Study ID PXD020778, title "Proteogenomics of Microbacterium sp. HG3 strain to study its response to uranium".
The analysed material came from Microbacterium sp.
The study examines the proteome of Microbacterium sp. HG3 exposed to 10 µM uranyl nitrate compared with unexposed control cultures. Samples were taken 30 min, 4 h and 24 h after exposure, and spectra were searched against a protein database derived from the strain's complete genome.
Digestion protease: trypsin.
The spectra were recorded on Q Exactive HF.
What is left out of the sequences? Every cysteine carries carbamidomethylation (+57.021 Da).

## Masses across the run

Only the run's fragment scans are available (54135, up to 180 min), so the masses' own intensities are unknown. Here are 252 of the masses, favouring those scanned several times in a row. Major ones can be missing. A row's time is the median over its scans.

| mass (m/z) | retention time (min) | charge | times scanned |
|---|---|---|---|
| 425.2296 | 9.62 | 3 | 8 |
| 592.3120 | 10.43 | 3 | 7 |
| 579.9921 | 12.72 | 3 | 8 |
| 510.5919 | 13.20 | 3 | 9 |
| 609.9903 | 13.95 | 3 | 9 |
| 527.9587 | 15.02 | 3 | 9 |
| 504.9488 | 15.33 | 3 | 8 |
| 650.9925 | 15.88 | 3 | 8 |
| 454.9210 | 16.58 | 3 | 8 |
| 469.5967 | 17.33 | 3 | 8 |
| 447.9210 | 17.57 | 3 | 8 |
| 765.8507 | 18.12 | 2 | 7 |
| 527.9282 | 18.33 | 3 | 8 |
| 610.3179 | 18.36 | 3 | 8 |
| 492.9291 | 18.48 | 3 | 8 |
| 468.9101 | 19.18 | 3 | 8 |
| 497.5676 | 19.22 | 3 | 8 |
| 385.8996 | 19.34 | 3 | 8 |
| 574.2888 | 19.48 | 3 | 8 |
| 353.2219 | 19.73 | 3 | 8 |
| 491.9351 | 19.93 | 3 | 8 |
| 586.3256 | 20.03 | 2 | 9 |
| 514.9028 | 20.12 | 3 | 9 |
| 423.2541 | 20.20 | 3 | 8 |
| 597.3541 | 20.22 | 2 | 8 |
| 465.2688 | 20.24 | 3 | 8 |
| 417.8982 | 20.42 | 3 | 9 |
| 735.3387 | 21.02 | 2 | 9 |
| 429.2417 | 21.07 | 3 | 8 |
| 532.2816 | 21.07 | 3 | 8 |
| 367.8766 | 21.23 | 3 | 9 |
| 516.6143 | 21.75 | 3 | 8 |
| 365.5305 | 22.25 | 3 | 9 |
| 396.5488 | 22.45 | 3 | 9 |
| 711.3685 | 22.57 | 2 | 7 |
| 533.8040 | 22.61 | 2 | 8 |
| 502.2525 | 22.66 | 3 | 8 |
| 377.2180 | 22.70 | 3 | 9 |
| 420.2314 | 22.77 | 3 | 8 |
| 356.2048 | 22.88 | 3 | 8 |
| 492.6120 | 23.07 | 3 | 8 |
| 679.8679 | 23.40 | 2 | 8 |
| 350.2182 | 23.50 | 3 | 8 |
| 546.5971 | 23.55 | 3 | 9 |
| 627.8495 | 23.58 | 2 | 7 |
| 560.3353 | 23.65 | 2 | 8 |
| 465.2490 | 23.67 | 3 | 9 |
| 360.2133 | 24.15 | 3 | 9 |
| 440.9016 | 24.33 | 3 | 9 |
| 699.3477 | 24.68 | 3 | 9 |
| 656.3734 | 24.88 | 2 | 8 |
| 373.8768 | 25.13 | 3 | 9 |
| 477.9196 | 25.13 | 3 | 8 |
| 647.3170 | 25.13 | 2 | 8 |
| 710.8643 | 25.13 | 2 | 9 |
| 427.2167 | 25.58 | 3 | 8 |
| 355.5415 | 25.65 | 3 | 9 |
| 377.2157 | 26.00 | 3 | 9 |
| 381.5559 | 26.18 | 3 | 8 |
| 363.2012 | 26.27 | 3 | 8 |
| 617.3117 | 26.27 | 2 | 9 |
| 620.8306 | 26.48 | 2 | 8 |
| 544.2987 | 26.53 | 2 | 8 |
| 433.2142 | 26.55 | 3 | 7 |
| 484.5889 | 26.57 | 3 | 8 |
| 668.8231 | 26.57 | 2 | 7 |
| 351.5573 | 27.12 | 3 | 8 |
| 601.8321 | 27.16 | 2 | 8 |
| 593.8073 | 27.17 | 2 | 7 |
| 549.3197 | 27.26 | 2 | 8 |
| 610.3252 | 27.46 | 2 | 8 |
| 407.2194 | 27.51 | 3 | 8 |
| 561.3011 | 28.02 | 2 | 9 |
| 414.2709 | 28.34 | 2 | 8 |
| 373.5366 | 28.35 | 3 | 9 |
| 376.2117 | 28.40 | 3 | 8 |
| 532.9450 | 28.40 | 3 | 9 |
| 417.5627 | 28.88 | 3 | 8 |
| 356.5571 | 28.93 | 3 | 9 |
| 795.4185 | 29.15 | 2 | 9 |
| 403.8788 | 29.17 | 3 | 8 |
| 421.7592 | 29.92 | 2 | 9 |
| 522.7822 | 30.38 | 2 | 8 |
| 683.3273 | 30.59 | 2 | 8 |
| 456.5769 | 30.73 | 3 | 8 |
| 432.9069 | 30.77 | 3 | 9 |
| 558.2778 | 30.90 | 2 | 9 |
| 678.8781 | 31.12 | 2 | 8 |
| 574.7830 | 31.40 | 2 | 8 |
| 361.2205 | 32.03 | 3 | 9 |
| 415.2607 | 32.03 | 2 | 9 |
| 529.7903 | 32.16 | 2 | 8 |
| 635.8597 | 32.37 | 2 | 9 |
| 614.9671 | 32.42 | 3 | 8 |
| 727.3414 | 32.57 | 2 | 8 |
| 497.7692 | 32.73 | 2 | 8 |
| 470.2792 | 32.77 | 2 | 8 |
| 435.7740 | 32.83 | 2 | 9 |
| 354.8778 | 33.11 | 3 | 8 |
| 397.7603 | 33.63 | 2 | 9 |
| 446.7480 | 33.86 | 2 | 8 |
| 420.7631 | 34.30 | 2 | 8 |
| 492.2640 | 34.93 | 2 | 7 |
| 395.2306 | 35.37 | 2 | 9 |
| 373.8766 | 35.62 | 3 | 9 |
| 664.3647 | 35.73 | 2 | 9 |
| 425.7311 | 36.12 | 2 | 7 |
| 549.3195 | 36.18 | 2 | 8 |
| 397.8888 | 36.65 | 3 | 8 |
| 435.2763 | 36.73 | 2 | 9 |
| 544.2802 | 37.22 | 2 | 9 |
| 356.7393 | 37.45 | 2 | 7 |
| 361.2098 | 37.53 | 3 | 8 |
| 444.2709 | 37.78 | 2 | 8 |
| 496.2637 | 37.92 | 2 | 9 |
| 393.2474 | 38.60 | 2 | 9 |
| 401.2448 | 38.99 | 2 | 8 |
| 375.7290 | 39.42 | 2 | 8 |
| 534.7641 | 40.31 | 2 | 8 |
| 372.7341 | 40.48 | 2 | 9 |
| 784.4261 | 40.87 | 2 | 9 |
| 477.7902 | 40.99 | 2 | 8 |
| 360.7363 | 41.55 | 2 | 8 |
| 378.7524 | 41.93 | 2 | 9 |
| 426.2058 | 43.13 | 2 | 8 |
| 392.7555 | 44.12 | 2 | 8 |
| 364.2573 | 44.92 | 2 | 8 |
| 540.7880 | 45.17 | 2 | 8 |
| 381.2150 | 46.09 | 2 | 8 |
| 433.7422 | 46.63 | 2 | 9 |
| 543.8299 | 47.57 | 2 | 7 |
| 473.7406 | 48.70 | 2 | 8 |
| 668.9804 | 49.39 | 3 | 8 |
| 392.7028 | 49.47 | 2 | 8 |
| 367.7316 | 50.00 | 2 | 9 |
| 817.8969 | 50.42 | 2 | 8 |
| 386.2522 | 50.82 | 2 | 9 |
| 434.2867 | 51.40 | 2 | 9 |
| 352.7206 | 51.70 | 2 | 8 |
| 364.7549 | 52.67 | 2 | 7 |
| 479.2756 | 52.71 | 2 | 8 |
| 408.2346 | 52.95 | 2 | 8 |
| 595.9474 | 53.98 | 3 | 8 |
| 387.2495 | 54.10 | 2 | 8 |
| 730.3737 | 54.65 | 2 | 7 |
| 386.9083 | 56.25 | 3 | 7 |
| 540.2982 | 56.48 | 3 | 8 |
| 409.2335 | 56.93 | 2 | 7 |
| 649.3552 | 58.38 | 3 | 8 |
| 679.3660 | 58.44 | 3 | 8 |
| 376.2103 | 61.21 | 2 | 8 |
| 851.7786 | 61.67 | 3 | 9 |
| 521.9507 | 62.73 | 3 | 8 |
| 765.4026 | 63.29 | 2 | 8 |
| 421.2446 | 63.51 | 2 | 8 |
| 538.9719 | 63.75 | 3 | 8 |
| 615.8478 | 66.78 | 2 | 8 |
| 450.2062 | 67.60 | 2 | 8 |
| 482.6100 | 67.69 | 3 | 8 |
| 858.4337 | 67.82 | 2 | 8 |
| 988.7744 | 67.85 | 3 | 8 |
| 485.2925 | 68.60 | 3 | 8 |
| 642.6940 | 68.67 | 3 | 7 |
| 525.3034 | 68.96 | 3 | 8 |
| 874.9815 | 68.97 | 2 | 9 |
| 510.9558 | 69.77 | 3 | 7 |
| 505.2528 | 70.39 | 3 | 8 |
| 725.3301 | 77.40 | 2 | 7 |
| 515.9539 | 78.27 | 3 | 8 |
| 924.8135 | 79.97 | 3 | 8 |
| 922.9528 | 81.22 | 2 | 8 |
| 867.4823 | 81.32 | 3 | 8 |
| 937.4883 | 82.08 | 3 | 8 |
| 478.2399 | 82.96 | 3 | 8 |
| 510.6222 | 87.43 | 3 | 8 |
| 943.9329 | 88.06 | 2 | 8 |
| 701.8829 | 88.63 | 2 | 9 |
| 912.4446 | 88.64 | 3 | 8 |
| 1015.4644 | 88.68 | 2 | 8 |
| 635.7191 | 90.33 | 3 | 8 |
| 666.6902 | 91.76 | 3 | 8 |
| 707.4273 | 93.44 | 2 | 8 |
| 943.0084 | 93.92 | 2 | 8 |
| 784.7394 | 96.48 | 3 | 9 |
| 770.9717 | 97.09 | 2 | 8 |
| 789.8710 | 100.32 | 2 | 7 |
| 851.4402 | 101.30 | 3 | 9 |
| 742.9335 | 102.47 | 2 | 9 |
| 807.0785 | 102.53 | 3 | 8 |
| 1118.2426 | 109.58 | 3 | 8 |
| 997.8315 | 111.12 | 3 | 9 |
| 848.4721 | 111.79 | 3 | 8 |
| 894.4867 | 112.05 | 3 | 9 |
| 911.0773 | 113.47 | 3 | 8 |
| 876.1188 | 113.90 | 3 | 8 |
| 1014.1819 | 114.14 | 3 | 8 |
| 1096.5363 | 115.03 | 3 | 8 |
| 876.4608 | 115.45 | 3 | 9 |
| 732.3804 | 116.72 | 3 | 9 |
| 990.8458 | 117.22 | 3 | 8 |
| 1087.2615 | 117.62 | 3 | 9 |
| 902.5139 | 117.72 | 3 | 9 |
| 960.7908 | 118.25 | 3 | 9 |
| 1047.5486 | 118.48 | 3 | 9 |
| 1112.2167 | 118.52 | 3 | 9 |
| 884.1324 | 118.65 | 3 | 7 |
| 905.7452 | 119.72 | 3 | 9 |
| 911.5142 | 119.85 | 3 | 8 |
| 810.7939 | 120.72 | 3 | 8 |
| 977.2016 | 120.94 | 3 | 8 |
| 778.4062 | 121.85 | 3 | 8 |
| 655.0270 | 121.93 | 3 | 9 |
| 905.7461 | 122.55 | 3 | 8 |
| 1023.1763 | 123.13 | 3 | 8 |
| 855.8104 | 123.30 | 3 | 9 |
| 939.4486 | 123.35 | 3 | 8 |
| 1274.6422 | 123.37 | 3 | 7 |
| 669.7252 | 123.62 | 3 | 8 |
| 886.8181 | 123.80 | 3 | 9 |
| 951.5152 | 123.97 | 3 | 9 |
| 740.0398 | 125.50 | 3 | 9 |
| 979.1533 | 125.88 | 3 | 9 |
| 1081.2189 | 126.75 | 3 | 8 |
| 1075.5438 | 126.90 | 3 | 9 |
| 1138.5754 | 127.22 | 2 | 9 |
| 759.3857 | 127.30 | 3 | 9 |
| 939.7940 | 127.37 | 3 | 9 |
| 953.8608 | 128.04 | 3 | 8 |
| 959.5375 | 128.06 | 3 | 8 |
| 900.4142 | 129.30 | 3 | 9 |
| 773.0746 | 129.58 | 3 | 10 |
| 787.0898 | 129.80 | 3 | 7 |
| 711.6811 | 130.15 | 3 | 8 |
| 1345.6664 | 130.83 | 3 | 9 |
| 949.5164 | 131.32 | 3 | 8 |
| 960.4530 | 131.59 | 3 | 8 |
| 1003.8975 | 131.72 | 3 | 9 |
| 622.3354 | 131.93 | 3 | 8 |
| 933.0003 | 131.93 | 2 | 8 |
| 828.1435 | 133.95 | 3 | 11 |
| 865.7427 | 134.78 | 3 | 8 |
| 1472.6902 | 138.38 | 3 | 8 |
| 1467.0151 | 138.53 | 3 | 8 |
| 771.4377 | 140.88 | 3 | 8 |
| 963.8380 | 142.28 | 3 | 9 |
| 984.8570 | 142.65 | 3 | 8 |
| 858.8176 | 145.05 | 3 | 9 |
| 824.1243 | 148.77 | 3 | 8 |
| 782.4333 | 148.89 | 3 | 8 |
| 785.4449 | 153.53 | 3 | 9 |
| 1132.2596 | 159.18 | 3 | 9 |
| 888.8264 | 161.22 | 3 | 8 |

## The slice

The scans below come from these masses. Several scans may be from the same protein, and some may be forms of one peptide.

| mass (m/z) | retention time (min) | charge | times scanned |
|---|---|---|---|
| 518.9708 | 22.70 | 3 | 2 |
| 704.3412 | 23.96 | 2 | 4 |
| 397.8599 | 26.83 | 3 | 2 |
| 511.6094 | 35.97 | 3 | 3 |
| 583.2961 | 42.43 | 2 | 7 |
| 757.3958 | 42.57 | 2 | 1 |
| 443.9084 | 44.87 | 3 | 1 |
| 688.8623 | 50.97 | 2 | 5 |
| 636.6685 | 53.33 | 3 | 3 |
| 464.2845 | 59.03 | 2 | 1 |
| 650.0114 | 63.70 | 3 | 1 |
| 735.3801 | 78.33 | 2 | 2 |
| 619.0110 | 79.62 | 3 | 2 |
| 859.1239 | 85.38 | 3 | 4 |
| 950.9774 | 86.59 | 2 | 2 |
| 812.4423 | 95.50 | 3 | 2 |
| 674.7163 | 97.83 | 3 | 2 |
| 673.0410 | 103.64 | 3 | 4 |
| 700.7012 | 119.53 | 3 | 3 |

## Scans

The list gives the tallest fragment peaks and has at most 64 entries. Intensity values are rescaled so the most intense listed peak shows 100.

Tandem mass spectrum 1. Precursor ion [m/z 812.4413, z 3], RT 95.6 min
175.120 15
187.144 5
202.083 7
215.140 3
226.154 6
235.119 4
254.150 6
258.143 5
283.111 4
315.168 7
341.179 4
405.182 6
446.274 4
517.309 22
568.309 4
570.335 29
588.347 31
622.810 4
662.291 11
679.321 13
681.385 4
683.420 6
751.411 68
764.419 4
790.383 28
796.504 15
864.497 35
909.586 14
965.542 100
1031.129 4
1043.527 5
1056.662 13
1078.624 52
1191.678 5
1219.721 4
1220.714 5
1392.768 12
Proposed peptide: FDRENKPGVSNLLTIYAALTGR, 0.99
Annotated peaks: 175.120 -> y1, 187.144 -> int LT-28, 202.083 -> int SN, 215.140 -> int LT, 226.154 -> int KP, 254.150 -> int PGV, 315.168 -> int SNL, 446.274 -> y4, 517.309 -> y5, 568.309 -> int PGVSNL, 570.335 -> y6-18, 588.347 -> y6, 622.810 -> b11^2+, 662.291 -> b5, 751.411 -> y7, 790.383 -> b6, 864.497 -> y8, 965.542 -> y9, 1043.527 -> b9, 1078.624 -> y10, 1392.768 -> y13

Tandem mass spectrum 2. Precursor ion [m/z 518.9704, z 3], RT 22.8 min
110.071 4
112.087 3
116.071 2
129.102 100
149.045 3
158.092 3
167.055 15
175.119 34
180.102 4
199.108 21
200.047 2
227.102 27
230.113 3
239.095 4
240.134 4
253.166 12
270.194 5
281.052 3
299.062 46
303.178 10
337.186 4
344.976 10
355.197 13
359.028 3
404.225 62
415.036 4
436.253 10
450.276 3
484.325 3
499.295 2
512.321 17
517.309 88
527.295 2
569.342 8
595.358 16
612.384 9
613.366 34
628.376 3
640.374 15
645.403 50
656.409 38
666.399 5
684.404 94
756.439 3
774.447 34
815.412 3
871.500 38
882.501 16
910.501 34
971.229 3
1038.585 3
Proposed peptide: LRLETAPEKLTQR, 0.99
Annotated peaks: 112.087 -> imm. R-17, 158.092 -> y1-17, 175.119 -> y1, 199.108 -> int PE-28, 227.102 -> int PE, 230.113 -> int TQ, 253.166 -> b2-17, 270.194 -> b2, 303.178 -> y2, 337.186 -> int PEK-18, 355.197 -> int PEK, 404.225 -> y3, 436.253 -> y7^2+, 484.325 -> a4, 499.295 -> y4-18, 512.321 -> b4, 517.309 -> y4, 595.358 -> b5-18, 613.366 -> b5, 628.376 -> y5-17, 645.403 -> y5, 656.409 -> a6, 666.399 -> b6-18, 684.404 -> b6, 756.439 -> y6-18, 774.447 -> y6, 871.500 -> y7, 882.501 -> a8, 910.501 -> b8, 1038.585 -> b9

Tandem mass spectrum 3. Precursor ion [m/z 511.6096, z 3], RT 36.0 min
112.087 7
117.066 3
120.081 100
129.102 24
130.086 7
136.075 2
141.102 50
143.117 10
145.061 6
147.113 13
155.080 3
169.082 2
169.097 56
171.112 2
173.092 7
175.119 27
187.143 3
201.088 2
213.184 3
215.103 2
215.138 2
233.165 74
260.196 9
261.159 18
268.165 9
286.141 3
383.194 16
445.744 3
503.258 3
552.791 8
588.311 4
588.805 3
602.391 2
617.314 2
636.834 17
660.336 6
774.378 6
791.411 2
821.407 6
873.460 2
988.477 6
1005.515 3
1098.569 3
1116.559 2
Proposed peptide: IFPAVDVNASSTRR, 0.99
Annotated peaks: 112.087 -> imm. R-17, 120.081 -> imm. F, 141.102 -> int PA-28, 143.117 -> int AV-28, 169.097 -> int PA, 171.112 -> int AV, 175.119 -> y1, 215.103 -> int VD, 233.165 -> a2, 261.159 -> b2, 268.165 -> int PAV, 286.141 -> int AVD, 383.194 -> int PAVD, 445.744 -> y8^2+, 503.258 -> y9^2+, 552.791 -> y10^2+, 588.311 -> y11^2+, 636.834 -> y12^2+, 660.336 -> y6-17, 774.378 -> y7-17, 791.411 -> y7, 873.460 -> y8-17, 988.477 -> y9-17, 1005.515 -> y9

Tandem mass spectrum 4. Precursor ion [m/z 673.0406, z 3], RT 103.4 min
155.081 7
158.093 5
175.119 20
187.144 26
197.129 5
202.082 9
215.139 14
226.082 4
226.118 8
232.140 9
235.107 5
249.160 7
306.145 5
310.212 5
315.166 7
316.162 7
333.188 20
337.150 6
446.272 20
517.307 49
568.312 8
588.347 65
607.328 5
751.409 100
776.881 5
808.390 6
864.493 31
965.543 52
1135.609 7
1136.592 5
Against scan 1, the neutral mass is about 418.20 Da lighter. The peaks in common include that scan's y1, y4, y5, y6, y7, y8 and y9.
Proposed peptide: ENKPGVSNLLTIYAALTGR, 0.99
Annotated peaks: 155.081 -> int PG, 158.093 -> y1-17, 175.119 -> y1, 187.144 -> int LT-28, 197.129 -> int LT-18, 202.082 -> int SN, 215.139 -> int LT, 226.082 -> b2-18, 226.118 -> b4-18^2+, 232.140 -> y2, 235.107 -> int YA, 306.145 -> int YAA, 315.166 -> int SNL, 316.162 -> y3-17, 333.188 -> y3, 446.272 -> y4, 517.307 -> y5, 568.312 -> b11-18^2+, 588.347 -> y6, 751.409 -> y7, 808.390 -> b8-18, 864.493 -> y8, 965.543 -> y9, 1135.609 -> b11-18, 1136.592 -> b11-17

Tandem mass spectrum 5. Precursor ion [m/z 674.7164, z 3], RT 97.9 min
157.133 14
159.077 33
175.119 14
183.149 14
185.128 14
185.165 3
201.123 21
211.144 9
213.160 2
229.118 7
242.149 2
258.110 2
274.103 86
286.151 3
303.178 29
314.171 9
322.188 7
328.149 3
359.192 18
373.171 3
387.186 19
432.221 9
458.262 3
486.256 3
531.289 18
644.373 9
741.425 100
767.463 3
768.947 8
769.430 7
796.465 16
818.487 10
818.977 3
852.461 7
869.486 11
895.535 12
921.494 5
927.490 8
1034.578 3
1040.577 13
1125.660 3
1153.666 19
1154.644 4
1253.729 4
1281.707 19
Proposed peptide: SADIVGIRDLLQPLVEQR, 0.99
Annotated peaks: 159.077 -> b2, 175.119 -> y1, 183.149 -> int PL-28, 185.165 -> int IV-28, 201.123 -> int DI-28, 211.144 -> int PL, 213.160 -> int IV, 229.118 -> int DI, 242.149 -> int LQ, 258.110 -> int EQ, 274.103 -> b3, 286.151 -> y2-17, 303.178 -> y2, 359.192 -> a4, 387.186 -> b4, 432.221 -> y3, 458.262 -> a5, 486.256 -> b5, 531.289 -> y4, 644.373 -> y5, 741.425 -> y6, 768.947 -> y13^2+, 818.487 -> y14^2+, 852.461 -> y7-17, 869.486 -> y7, 927.490 -> b9, 1040.577 -> b10, 1125.660 -> a11, 1153.666 -> b11, 1253.729 -> a12, 1281.707 -> b12

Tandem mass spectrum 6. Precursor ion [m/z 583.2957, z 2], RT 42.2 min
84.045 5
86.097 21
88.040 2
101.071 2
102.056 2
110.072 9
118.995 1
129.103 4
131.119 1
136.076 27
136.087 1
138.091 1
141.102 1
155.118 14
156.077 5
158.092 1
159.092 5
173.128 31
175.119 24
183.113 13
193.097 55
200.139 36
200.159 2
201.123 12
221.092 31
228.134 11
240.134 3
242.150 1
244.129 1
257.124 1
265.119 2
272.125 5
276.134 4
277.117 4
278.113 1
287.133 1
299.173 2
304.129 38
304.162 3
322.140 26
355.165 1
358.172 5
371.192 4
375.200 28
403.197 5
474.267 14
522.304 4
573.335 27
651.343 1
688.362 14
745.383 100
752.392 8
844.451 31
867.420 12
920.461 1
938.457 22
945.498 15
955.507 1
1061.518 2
Proposed peptide: GYTVGDVVAER, 0.99
Annotated peaks: 84.045 -> imm. E-18, 88.040 -> imm. D, 102.056 -> imm. E, 136.076 -> imm. Y, 158.092 -> y1-17, 173.128 -> int TV-28, 175.119 -> y1, 183.113 -> int TV-18, 193.097 -> a2, 201.123 -> int TV, 221.092 -> b2, 265.119 -> int YT, 272.125 -> int VGD, 287.133 -> y2-17, 304.129 -> b3-18, 304.162 -> y2, 322.140 -> b3, 358.172 -> y3-17, 371.192 -> int VGDV, 375.200 -> y3, 403.197 -> b4-18, 474.267 -> y4, 573.335 -> y5, 688.362 -> y6, 745.383 -> y7, 844.451 -> y8, 945.498 -> y9
Probably mixed in: NLADTEYLAR [z=2] - 228.134 -> b2, 299.173 -> b3, 522.304 -> y4, 651.343 -> y5, 752.392 -> y6, 867.420 -> y7, 938.457 -> y8

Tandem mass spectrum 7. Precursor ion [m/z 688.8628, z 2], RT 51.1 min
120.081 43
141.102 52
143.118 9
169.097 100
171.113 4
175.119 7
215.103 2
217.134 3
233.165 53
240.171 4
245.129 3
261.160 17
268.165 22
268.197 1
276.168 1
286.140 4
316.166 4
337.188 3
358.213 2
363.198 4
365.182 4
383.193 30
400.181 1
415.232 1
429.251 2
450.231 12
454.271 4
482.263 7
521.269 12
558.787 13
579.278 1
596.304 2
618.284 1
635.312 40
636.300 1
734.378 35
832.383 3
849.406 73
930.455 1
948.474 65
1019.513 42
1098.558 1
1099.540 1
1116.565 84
Relative to scan 3, the neutral mass is about 156.10 Da lighter. Recurring here: scan 3's b2 and y1. Moved by the same mass, divided by the ion's charge: that scan's y7 to 635.312 (y6 here), y9 to 849.406 (y8 here), y12^2+ to 558.787 (y11^2+ here).
Proposed peptide: IFPAVDVNASSTR, 0.99
Annotated peaks: 120.081 -> imm. F, 141.102 -> int PA-28, 143.118 -> int AV-28, 169.097 -> int PA, 171.113 -> int AV, 175.119 -> y1, 215.103 -> int VD, 217.134 -> int FP-28, 233.165 -> a2, 245.129 -> int FP, 261.160 -> b2, 268.165 -> int PAV, 276.168 -> y2, 286.140 -> int AVD, 316.166 -> int FPA, 358.213 -> b3, 363.198 -> y3, 383.193 -> int PAVD, 400.181 -> int DVNA, 415.232 -> int FPAV, 429.251 -> b4, 450.231 -> y4, 482.263 -> int PAVDV, 521.269 -> y5, 558.787 -> y11^2+, 596.304 -> int PAVDVN, 618.284 -> y6-17, 635.312 -> y6, 734.378 -> y7, 832.383 -> y8-17, 849.406 -> y8, 948.474 -> y9, 1019.513 -> y10, 1098.558 -> y11-18, 1099.540 -> y11-17, 1116.565 -> y11

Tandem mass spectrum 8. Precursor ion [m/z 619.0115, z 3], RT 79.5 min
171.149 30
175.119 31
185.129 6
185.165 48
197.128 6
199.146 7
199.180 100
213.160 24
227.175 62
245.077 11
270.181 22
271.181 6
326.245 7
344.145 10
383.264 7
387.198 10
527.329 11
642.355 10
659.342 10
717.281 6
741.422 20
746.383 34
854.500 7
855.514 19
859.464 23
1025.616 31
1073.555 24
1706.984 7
Proposed peptide: LIVVDEIDVLSSGKPDR, 0.99
Annotated peaks: 171.149 -> int VV-28, 175.119 -> y1, 199.146 -> int VV, 199.180 -> a2, 227.175 -> b2, 245.077 -> int DE, 326.245 -> b3, 344.145 -> int VDE, 387.198 -> y3, 659.342 -> y6, 746.383 -> y7, 859.464 -> y8, 1073.555 -> y10
Probably mixed in: VLGLLVDGVPVR [z=2] - 213.160 -> b2, 270.181 -> b3, 383.264 -> b4, 527.329 -> y5, 642.355 -> y6, 741.422 -> y7

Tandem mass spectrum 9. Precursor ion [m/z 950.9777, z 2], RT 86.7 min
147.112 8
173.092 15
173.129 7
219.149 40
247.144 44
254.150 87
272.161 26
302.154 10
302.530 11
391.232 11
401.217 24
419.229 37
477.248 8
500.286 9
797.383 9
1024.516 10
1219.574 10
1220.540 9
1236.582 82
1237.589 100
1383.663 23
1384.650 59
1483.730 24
Proposed peptide: ATVFVFPDLNTGNNTYK, 0.99
Annotated peaks: 147.112 -> y1, 173.092 -> b2, 219.149 -> int VF-28, 247.144 -> int VF, 254.150 -> b3-18, 272.161 -> b3, 391.232 -> a4, 401.217 -> b4-18, 419.229 -> b4, 500.286 -> b5-18, 797.383 -> y7, 1024.516 -> y9, 1219.574 -> y11-17, 1236.582 -> y11, 1237.589 -> y11 M+1, 1383.663 -> y12

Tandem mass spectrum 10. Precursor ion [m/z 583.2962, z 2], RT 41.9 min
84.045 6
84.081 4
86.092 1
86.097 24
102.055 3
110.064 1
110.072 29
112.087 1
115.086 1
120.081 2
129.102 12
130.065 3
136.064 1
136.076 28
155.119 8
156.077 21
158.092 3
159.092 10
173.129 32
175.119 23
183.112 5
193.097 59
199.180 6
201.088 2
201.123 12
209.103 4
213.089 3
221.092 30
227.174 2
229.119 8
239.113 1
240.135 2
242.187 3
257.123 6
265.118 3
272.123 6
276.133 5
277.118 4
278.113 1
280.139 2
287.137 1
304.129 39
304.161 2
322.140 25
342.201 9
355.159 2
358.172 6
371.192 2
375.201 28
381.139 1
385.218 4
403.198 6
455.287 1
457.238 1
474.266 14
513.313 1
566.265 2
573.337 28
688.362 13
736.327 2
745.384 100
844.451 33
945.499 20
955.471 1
Same precursor as scan 6 and at about the same time. Recurring here: scan 6's y2, y3, y4, y5, y6, y7, y8 and y9.
Proposed peptide: GYTVGDVVAER, 0.99
Annotated peaks: 84.045 -> imm. E-18, 102.055 -> imm. E, 112.087 -> imm. R-17, 136.076 -> imm. Y, 158.092 -> y1-17, 173.129 -> int TV-28, 175.119 -> y1, 183.112 -> int TV-18, 193.097 -> a2, 201.088 -> int AE, 201.123 -> int TV, 221.092 -> b2, 265.118 -> int YT, 272.123 -> int VGD, 287.137 -> y2-17, 304.129 -> b3-18, 304.161 -> y2, 322.140 -> b3, 358.172 -> y3-17, 371.192 -> int VGDV, 375.201 -> y3, 403.198 -> b4-18, 457.238 -> y4-17, 474.266 -> y4, 573.337 -> y5, 688.362 -> y6, 745.384 -> y7, 844.451 -> y8, 945.499 -> y9

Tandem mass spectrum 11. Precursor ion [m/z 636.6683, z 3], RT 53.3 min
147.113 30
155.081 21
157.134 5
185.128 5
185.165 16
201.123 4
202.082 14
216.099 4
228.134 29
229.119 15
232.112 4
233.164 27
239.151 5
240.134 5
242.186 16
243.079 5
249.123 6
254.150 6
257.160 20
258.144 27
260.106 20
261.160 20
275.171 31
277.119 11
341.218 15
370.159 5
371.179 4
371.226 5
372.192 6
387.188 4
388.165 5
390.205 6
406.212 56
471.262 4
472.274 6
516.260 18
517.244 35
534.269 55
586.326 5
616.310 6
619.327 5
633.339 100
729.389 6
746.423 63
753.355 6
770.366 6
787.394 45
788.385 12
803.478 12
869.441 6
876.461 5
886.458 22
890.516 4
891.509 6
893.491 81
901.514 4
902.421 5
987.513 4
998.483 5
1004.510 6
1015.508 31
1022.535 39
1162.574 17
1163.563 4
Proposed peptide: LKETNSNVEFLVQMQK, 0.99
Annotated peaks: 147.113 -> y1, 201.123 -> int VE-28, 202.082 -> int NS, 216.099 -> int TN, 228.134 -> int VQ, 229.119 -> int VE, 232.112 -> int QM-28, 233.164 -> int FL-28, 242.186 -> b2, 249.123 -> int EF-28, 257.160 -> y2-18, 258.144 -> y2-17, 260.106 -> int QM, 261.160 -> int FL, 275.171 -> y2, 277.119 -> int EF, 341.218 -> int LVQ, 371.226 -> b3, 372.192 -> int EFL-18, 388.165 -> int QMQ, 390.205 -> int EFL, 406.212 -> y3, 472.274 -> b4, 516.260 -> y4-18, 517.244 -> y4-17, 534.269 -> y4, 616.310 -> y5-17, 633.339 -> y5, 729.389 -> y6-17, 746.423 -> y6, 770.366 -> b7-17, 787.394 -> b7, 869.441 -> b8-17, 876.461 -> y7-17, 886.458 -> b8, 893.491 -> y7, 987.513 -> a9, 998.483 -> b9-17, 1015.508 -> b9, 1022.535 -> y8, 1162.574 -> b10

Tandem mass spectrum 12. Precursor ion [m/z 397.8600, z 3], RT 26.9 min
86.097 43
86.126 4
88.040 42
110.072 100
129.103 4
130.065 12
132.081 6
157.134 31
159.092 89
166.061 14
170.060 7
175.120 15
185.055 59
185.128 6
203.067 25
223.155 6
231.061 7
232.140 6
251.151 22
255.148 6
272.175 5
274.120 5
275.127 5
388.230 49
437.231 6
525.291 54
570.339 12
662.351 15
Proposed peptide: DDWLHHGVGR, 0.99
Annotated peaks: 86.097 -> imm. L/I, 88.040 -> a1, 110.072 -> imm. H, 159.092 -> imm. W, 175.120 -> y1, 203.067 -> a2, 223.155 -> int LH-28, 231.061 -> b2, 232.140 -> y2, 251.151 -> int LH, 275.127 -> int HH, 388.230 -> y4, 437.231 -> int WLH, 525.291 -> y5, 662.351 -> y6

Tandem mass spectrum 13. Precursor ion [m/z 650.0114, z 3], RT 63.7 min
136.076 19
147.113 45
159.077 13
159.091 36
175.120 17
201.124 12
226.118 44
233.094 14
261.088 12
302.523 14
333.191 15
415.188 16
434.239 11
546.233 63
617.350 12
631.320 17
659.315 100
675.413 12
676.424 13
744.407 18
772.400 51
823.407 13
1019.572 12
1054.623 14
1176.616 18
Proposed peptide: REEMLLSADEVKITWK, 0.99
Annotated peaks: 147.113 -> y1, 159.077 -> int SA, 159.091 -> imm. W, 201.124 -> int LS, 233.094 -> int EM-28, 261.088 -> int EM, 333.191 -> y2, 415.188 -> b3, 434.239 -> y3, 546.233 -> b4, 631.320 -> a5, 659.315 -> b5, 675.413 -> y5, 744.407 -> a6, 772.400 -> b6, 1176.616 -> y10

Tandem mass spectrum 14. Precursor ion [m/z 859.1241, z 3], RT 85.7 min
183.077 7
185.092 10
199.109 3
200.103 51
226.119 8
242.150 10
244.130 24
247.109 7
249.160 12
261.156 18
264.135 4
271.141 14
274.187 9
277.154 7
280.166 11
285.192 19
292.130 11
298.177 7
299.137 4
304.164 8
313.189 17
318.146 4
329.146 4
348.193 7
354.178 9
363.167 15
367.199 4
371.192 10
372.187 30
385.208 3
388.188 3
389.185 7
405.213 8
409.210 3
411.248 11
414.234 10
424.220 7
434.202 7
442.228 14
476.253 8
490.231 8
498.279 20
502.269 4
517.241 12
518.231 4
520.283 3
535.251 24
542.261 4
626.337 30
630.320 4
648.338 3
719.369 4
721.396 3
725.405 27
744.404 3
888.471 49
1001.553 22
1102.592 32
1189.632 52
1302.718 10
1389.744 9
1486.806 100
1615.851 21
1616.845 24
Proposed peptide: TAAQYIAAGIEPSLSTLYVQSHVR, 0.99
Annotated peaks: 185.092 -> int PS, 200.103 -> int AQ, 226.119 -> b3-18, 242.150 -> int AGI, 244.130 -> b3, 249.160 -> int YI-28, 264.135 -> int QY-28, 271.141 -> int AAQ, 274.187 -> y2, 277.154 -> int YI, 280.166 -> int PSL-18, 292.130 -> int QY, 298.177 -> int PSL, 313.189 -> int IAAG, 348.193 -> int YIA, 354.178 -> b4-18, 363.167 -> int AQY, 371.192 -> int AGIE, 372.187 -> b4, 385.208 -> int PSLS, 405.213 -> int QYI, 411.248 -> y3, 434.202 -> int AAQY, 476.253 -> int AQYI, 498.279 -> y4, 517.241 -> b5-18, 518.231 -> b5-17, 535.251 -> b5, 626.337 -> y5, 630.320 -> b6-18, 648.338 -> b6, 719.369 -> b7, 725.405 -> y6, 888.471 -> y7, 1001.553 -> y8, 1102.592 -> y9, 1189.632 -> y10, 1302.718 -> y11, 1389.744 -> y12, 1486.806 -> y13, 1615.851 -> y14, 1616.845 -> y14 M+1

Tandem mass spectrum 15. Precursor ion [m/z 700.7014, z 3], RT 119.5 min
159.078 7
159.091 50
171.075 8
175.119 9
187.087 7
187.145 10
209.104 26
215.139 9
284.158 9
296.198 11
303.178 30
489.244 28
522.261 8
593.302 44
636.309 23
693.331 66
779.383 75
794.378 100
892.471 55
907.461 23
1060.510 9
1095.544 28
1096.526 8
Proposed peptide: AHAELAWILSTITGFGEAGR, 0.99
Annotated peaks: 159.078 -> int TG, 159.091 -> imm. W, 175.119 -> y1, 187.145 -> int TI-28, 209.104 -> b2, 215.139 -> int TI, 303.178 -> y3, 489.244 -> y5, 522.261 -> b5, 593.302 -> b6, 636.309 -> y6, 693.331 -> y7, 779.383 -> b7, 794.378 -> y8, 892.471 -> b8, 907.461 -> y9, 1095.544 -> y11

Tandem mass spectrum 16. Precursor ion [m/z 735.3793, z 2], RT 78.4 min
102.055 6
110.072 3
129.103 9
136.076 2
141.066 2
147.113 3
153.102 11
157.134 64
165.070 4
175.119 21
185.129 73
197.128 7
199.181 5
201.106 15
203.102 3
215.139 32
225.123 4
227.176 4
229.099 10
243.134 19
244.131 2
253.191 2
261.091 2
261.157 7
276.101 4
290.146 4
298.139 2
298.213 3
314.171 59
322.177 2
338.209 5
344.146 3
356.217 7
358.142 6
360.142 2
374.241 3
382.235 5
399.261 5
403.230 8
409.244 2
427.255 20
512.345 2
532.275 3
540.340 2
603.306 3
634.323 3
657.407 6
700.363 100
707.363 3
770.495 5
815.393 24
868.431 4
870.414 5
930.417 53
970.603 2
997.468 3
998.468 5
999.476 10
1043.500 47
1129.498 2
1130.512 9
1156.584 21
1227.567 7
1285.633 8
Proposed peptide: ALELLDDPAELDR, 0.99
Annotated peaks: 102.055 -> imm. E, 157.134 -> a2, 175.119 -> y1, 185.129 -> b2, 199.181 -> int LL-28, 215.139 -> int LE-28, 225.123 -> int LE-18, 227.176 -> int LL, 243.134 -> int LE, 290.146 -> y2, 298.139 -> int PAE, 314.171 -> b3, 338.209 -> int LEL-18, 344.146 -> int LDD, 356.217 -> int LEL, 399.261 -> a4, 403.230 -> y3, 409.244 -> b4-18, 427.255 -> b4, 512.345 -> a5, 532.275 -> y4, 540.340 -> b5, 603.306 -> y5, 700.363 -> y6, 815.393 -> y7, 930.417 -> y8, 1043.500 -> y9, 1156.584 -> y10, 1285.633 -> y11

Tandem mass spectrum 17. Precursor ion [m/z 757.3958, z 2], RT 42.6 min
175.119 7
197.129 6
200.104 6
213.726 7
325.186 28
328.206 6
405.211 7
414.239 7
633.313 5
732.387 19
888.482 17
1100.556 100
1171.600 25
Proposed peptide: ITQAPDGVVIDETR, 0.99
Annotated peaks: 175.119 -> y1, 197.129 -> b2-18, 200.104 -> int QA, 325.186 -> b3-18, 405.211 -> y3, 414.239 -> b4, 633.313 -> y5, 732.387 -> y6, 888.482 -> y8, 1100.556 -> y10, 1171.600 -> y11

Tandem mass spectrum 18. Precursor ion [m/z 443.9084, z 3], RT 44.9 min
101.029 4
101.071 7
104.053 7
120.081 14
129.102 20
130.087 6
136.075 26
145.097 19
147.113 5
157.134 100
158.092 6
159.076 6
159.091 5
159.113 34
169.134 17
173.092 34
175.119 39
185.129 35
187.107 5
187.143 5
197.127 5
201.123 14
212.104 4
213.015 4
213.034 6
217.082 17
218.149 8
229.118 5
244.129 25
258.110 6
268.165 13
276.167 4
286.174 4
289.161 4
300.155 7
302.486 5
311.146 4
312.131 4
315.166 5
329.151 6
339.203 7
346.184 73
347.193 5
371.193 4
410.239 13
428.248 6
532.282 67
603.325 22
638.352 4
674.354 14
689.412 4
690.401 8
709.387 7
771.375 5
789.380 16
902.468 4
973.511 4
Proposed peptide: ALTAAIDAASVGNR, 0.99
Annotated peaks: 145.097 -> int TA-28, 157.134 -> a2, 158.092 -> y1-17, 159.076 -> int AS, 159.113 -> int SV-28, 173.092 -> int TA, 175.119 -> y1, 185.129 -> b2, 187.107 -> int SV, 201.123 -> int ID-28, 229.118 -> int ID, 244.129 -> int TAA, 258.110 -> int DAA, 268.165 -> b3-18, 286.174 -> b3, 289.161 -> y2, 300.155 -> int AID, 315.166 -> int ASVG, 329.151 -> y3-17, 339.203 -> b4-18, 346.184 -> y3, 371.193 -> int AAID, 410.239 -> b5-18, 428.248 -> b5, 532.282 -> y5, 603.325 -> y6, 638.352 -> b7-18, 674.354 -> y7, 709.387 -> b8-18, 771.375 -> y8-18, 789.380 -> y8, 902.468 -> y9, 973.511 -> y10

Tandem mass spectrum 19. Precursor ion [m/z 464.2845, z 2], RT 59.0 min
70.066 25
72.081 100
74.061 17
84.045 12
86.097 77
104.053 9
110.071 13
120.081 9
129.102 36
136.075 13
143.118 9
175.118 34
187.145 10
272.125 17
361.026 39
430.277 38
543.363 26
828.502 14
Proposed peptide: VGDLLAIAR, 0.99
Annotated peaks: 72.081 -> imm. V, 86.097 -> imm. L/I, 129.102 -> a2, 175.118 -> y1, 272.125 -> b3, 430.277 -> y4, 543.363 -> y5, 828.502 -> y8

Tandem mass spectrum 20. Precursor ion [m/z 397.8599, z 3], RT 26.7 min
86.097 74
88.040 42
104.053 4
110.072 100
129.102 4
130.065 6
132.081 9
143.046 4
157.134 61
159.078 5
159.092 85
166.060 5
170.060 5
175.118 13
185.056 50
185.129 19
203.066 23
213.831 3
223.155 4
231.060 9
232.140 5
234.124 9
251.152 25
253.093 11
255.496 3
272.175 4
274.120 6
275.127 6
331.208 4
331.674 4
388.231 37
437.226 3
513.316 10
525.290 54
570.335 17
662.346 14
The same precursor as scan 12 and at about the same time. Recurring here: that scan's b2, y1, y2, y4, y5 and y6.
Proposed peptide: DDWLHHGVGR, 0.99
Annotated peaks: 86.097 -> imm. L/I, 88.040 -> a1, 110.072 -> imm. H, 159.092 -> imm. W, 175.118 -> y1, 203.066 -> a2, 223.155 -> int LH-28, 231.060 -> b2, 232.140 -> y2, 251.152 -> int LH, 275.127 -> int HH, 331.208 -> y3, 331.674 -> y6^2+, 388.231 -> y4, 437.226 -> int WLH, 525.290 -> y5, 662.346 -> y6

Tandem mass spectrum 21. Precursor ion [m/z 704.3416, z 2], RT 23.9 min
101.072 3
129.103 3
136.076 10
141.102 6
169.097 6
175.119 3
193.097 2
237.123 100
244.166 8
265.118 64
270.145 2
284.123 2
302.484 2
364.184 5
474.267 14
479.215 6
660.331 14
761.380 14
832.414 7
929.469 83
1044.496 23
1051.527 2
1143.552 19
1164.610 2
Proposed peptide: TYVDPATGEPTTR, 0.99
Annotated peaks: 136.076 -> imm. Y, 141.102 -> int PA-28, 169.097 -> int PA, 175.119 -> y1, 237.123 -> a2, 265.118 -> b2, 270.145 -> int PAT, 284.123 -> int DPA, 364.184 -> b3, 474.267 -> y4, 479.215 -> b4, 660.331 -> y6, 761.380 -> y7, 832.414 -> y8, 929.469 -> y9, 1044.496 -> y10

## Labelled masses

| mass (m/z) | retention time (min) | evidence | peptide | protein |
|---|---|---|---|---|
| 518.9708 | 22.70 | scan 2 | LRLETAPEKLTQR | rho |
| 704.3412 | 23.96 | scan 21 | TYVDPATGEPTTR | - |
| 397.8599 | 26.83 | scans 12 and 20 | DDWLHHGVGR | Amino-acid N-acetyltransferase (A0ACD4B4W9) |
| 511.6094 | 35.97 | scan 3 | IFPAVDVNASSTRR | rho |
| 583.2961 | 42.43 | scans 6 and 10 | GYTVGDVVAER | - |
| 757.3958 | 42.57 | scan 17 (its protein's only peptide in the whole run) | ITQAPDGVVIDETR | LpqB family beta-propeller domain-containing protein (A0ACD4B2S5) (rests on one peptide) |
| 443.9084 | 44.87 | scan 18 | ALTAAIDAASVGNR | - |
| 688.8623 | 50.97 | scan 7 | IFPAVDVNASSTR | rho |
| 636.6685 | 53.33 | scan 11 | LKETNSNVEFLVQMQK | rho |
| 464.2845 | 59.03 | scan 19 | VGDLLAIAR | - |
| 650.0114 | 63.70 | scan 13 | REEMLLSADEVKITWK | rho |
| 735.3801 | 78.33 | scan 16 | ALELLDDPAELDR | trpS |
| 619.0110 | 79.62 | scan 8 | LIVVDEIDVLSSGKPDR | - |
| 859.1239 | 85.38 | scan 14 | TAAQYIAAGIEPSLSTLYVQSHVR | trpS |
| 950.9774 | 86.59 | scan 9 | ATVFVFPDLNTGNNTYK | Phosphate acetyltransferase (A0AAD3X389) |
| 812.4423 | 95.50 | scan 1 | FDRENKPGVSNLLTIYAALTGR | trpS |
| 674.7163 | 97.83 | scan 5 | SADIVGIRDLLQPLVEQR | Amino-acid N-acetyltransferase (A0ACD4B4W9) |
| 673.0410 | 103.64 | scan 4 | ENKPGVSNLLTIYAALTGR | trpS |
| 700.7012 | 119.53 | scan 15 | AHAELAWILSTITGFGEAGR | trpS |

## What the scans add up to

- Scans 1, 4, 14, 15 and 16: 5 peptides of Tryptophan--tRNA ligase (trpS, A0AAJ5VDB3, Microbacterium maritypicum). These scans cover residues 64-107, 235-256 and 292-304 of its 334 residues.
- Scans 2, 3, 7, 11 and 13: 5 peptides of Transcription termination factor Rho (rho, A0A4Y4B8I8, Microbacterium maritypicum). These scans cover residues 349-361, 555-583 and 604-619 of its 636 residues.
- Scans 5, 12 and 20: 2 peptides of Amino-acid N-acetyltransferase (NMQ05_15685, A0ACD4B4W9, Microbacterium maritypicum). These scans cover residues 11-28 and 77-86 of its 166 residues.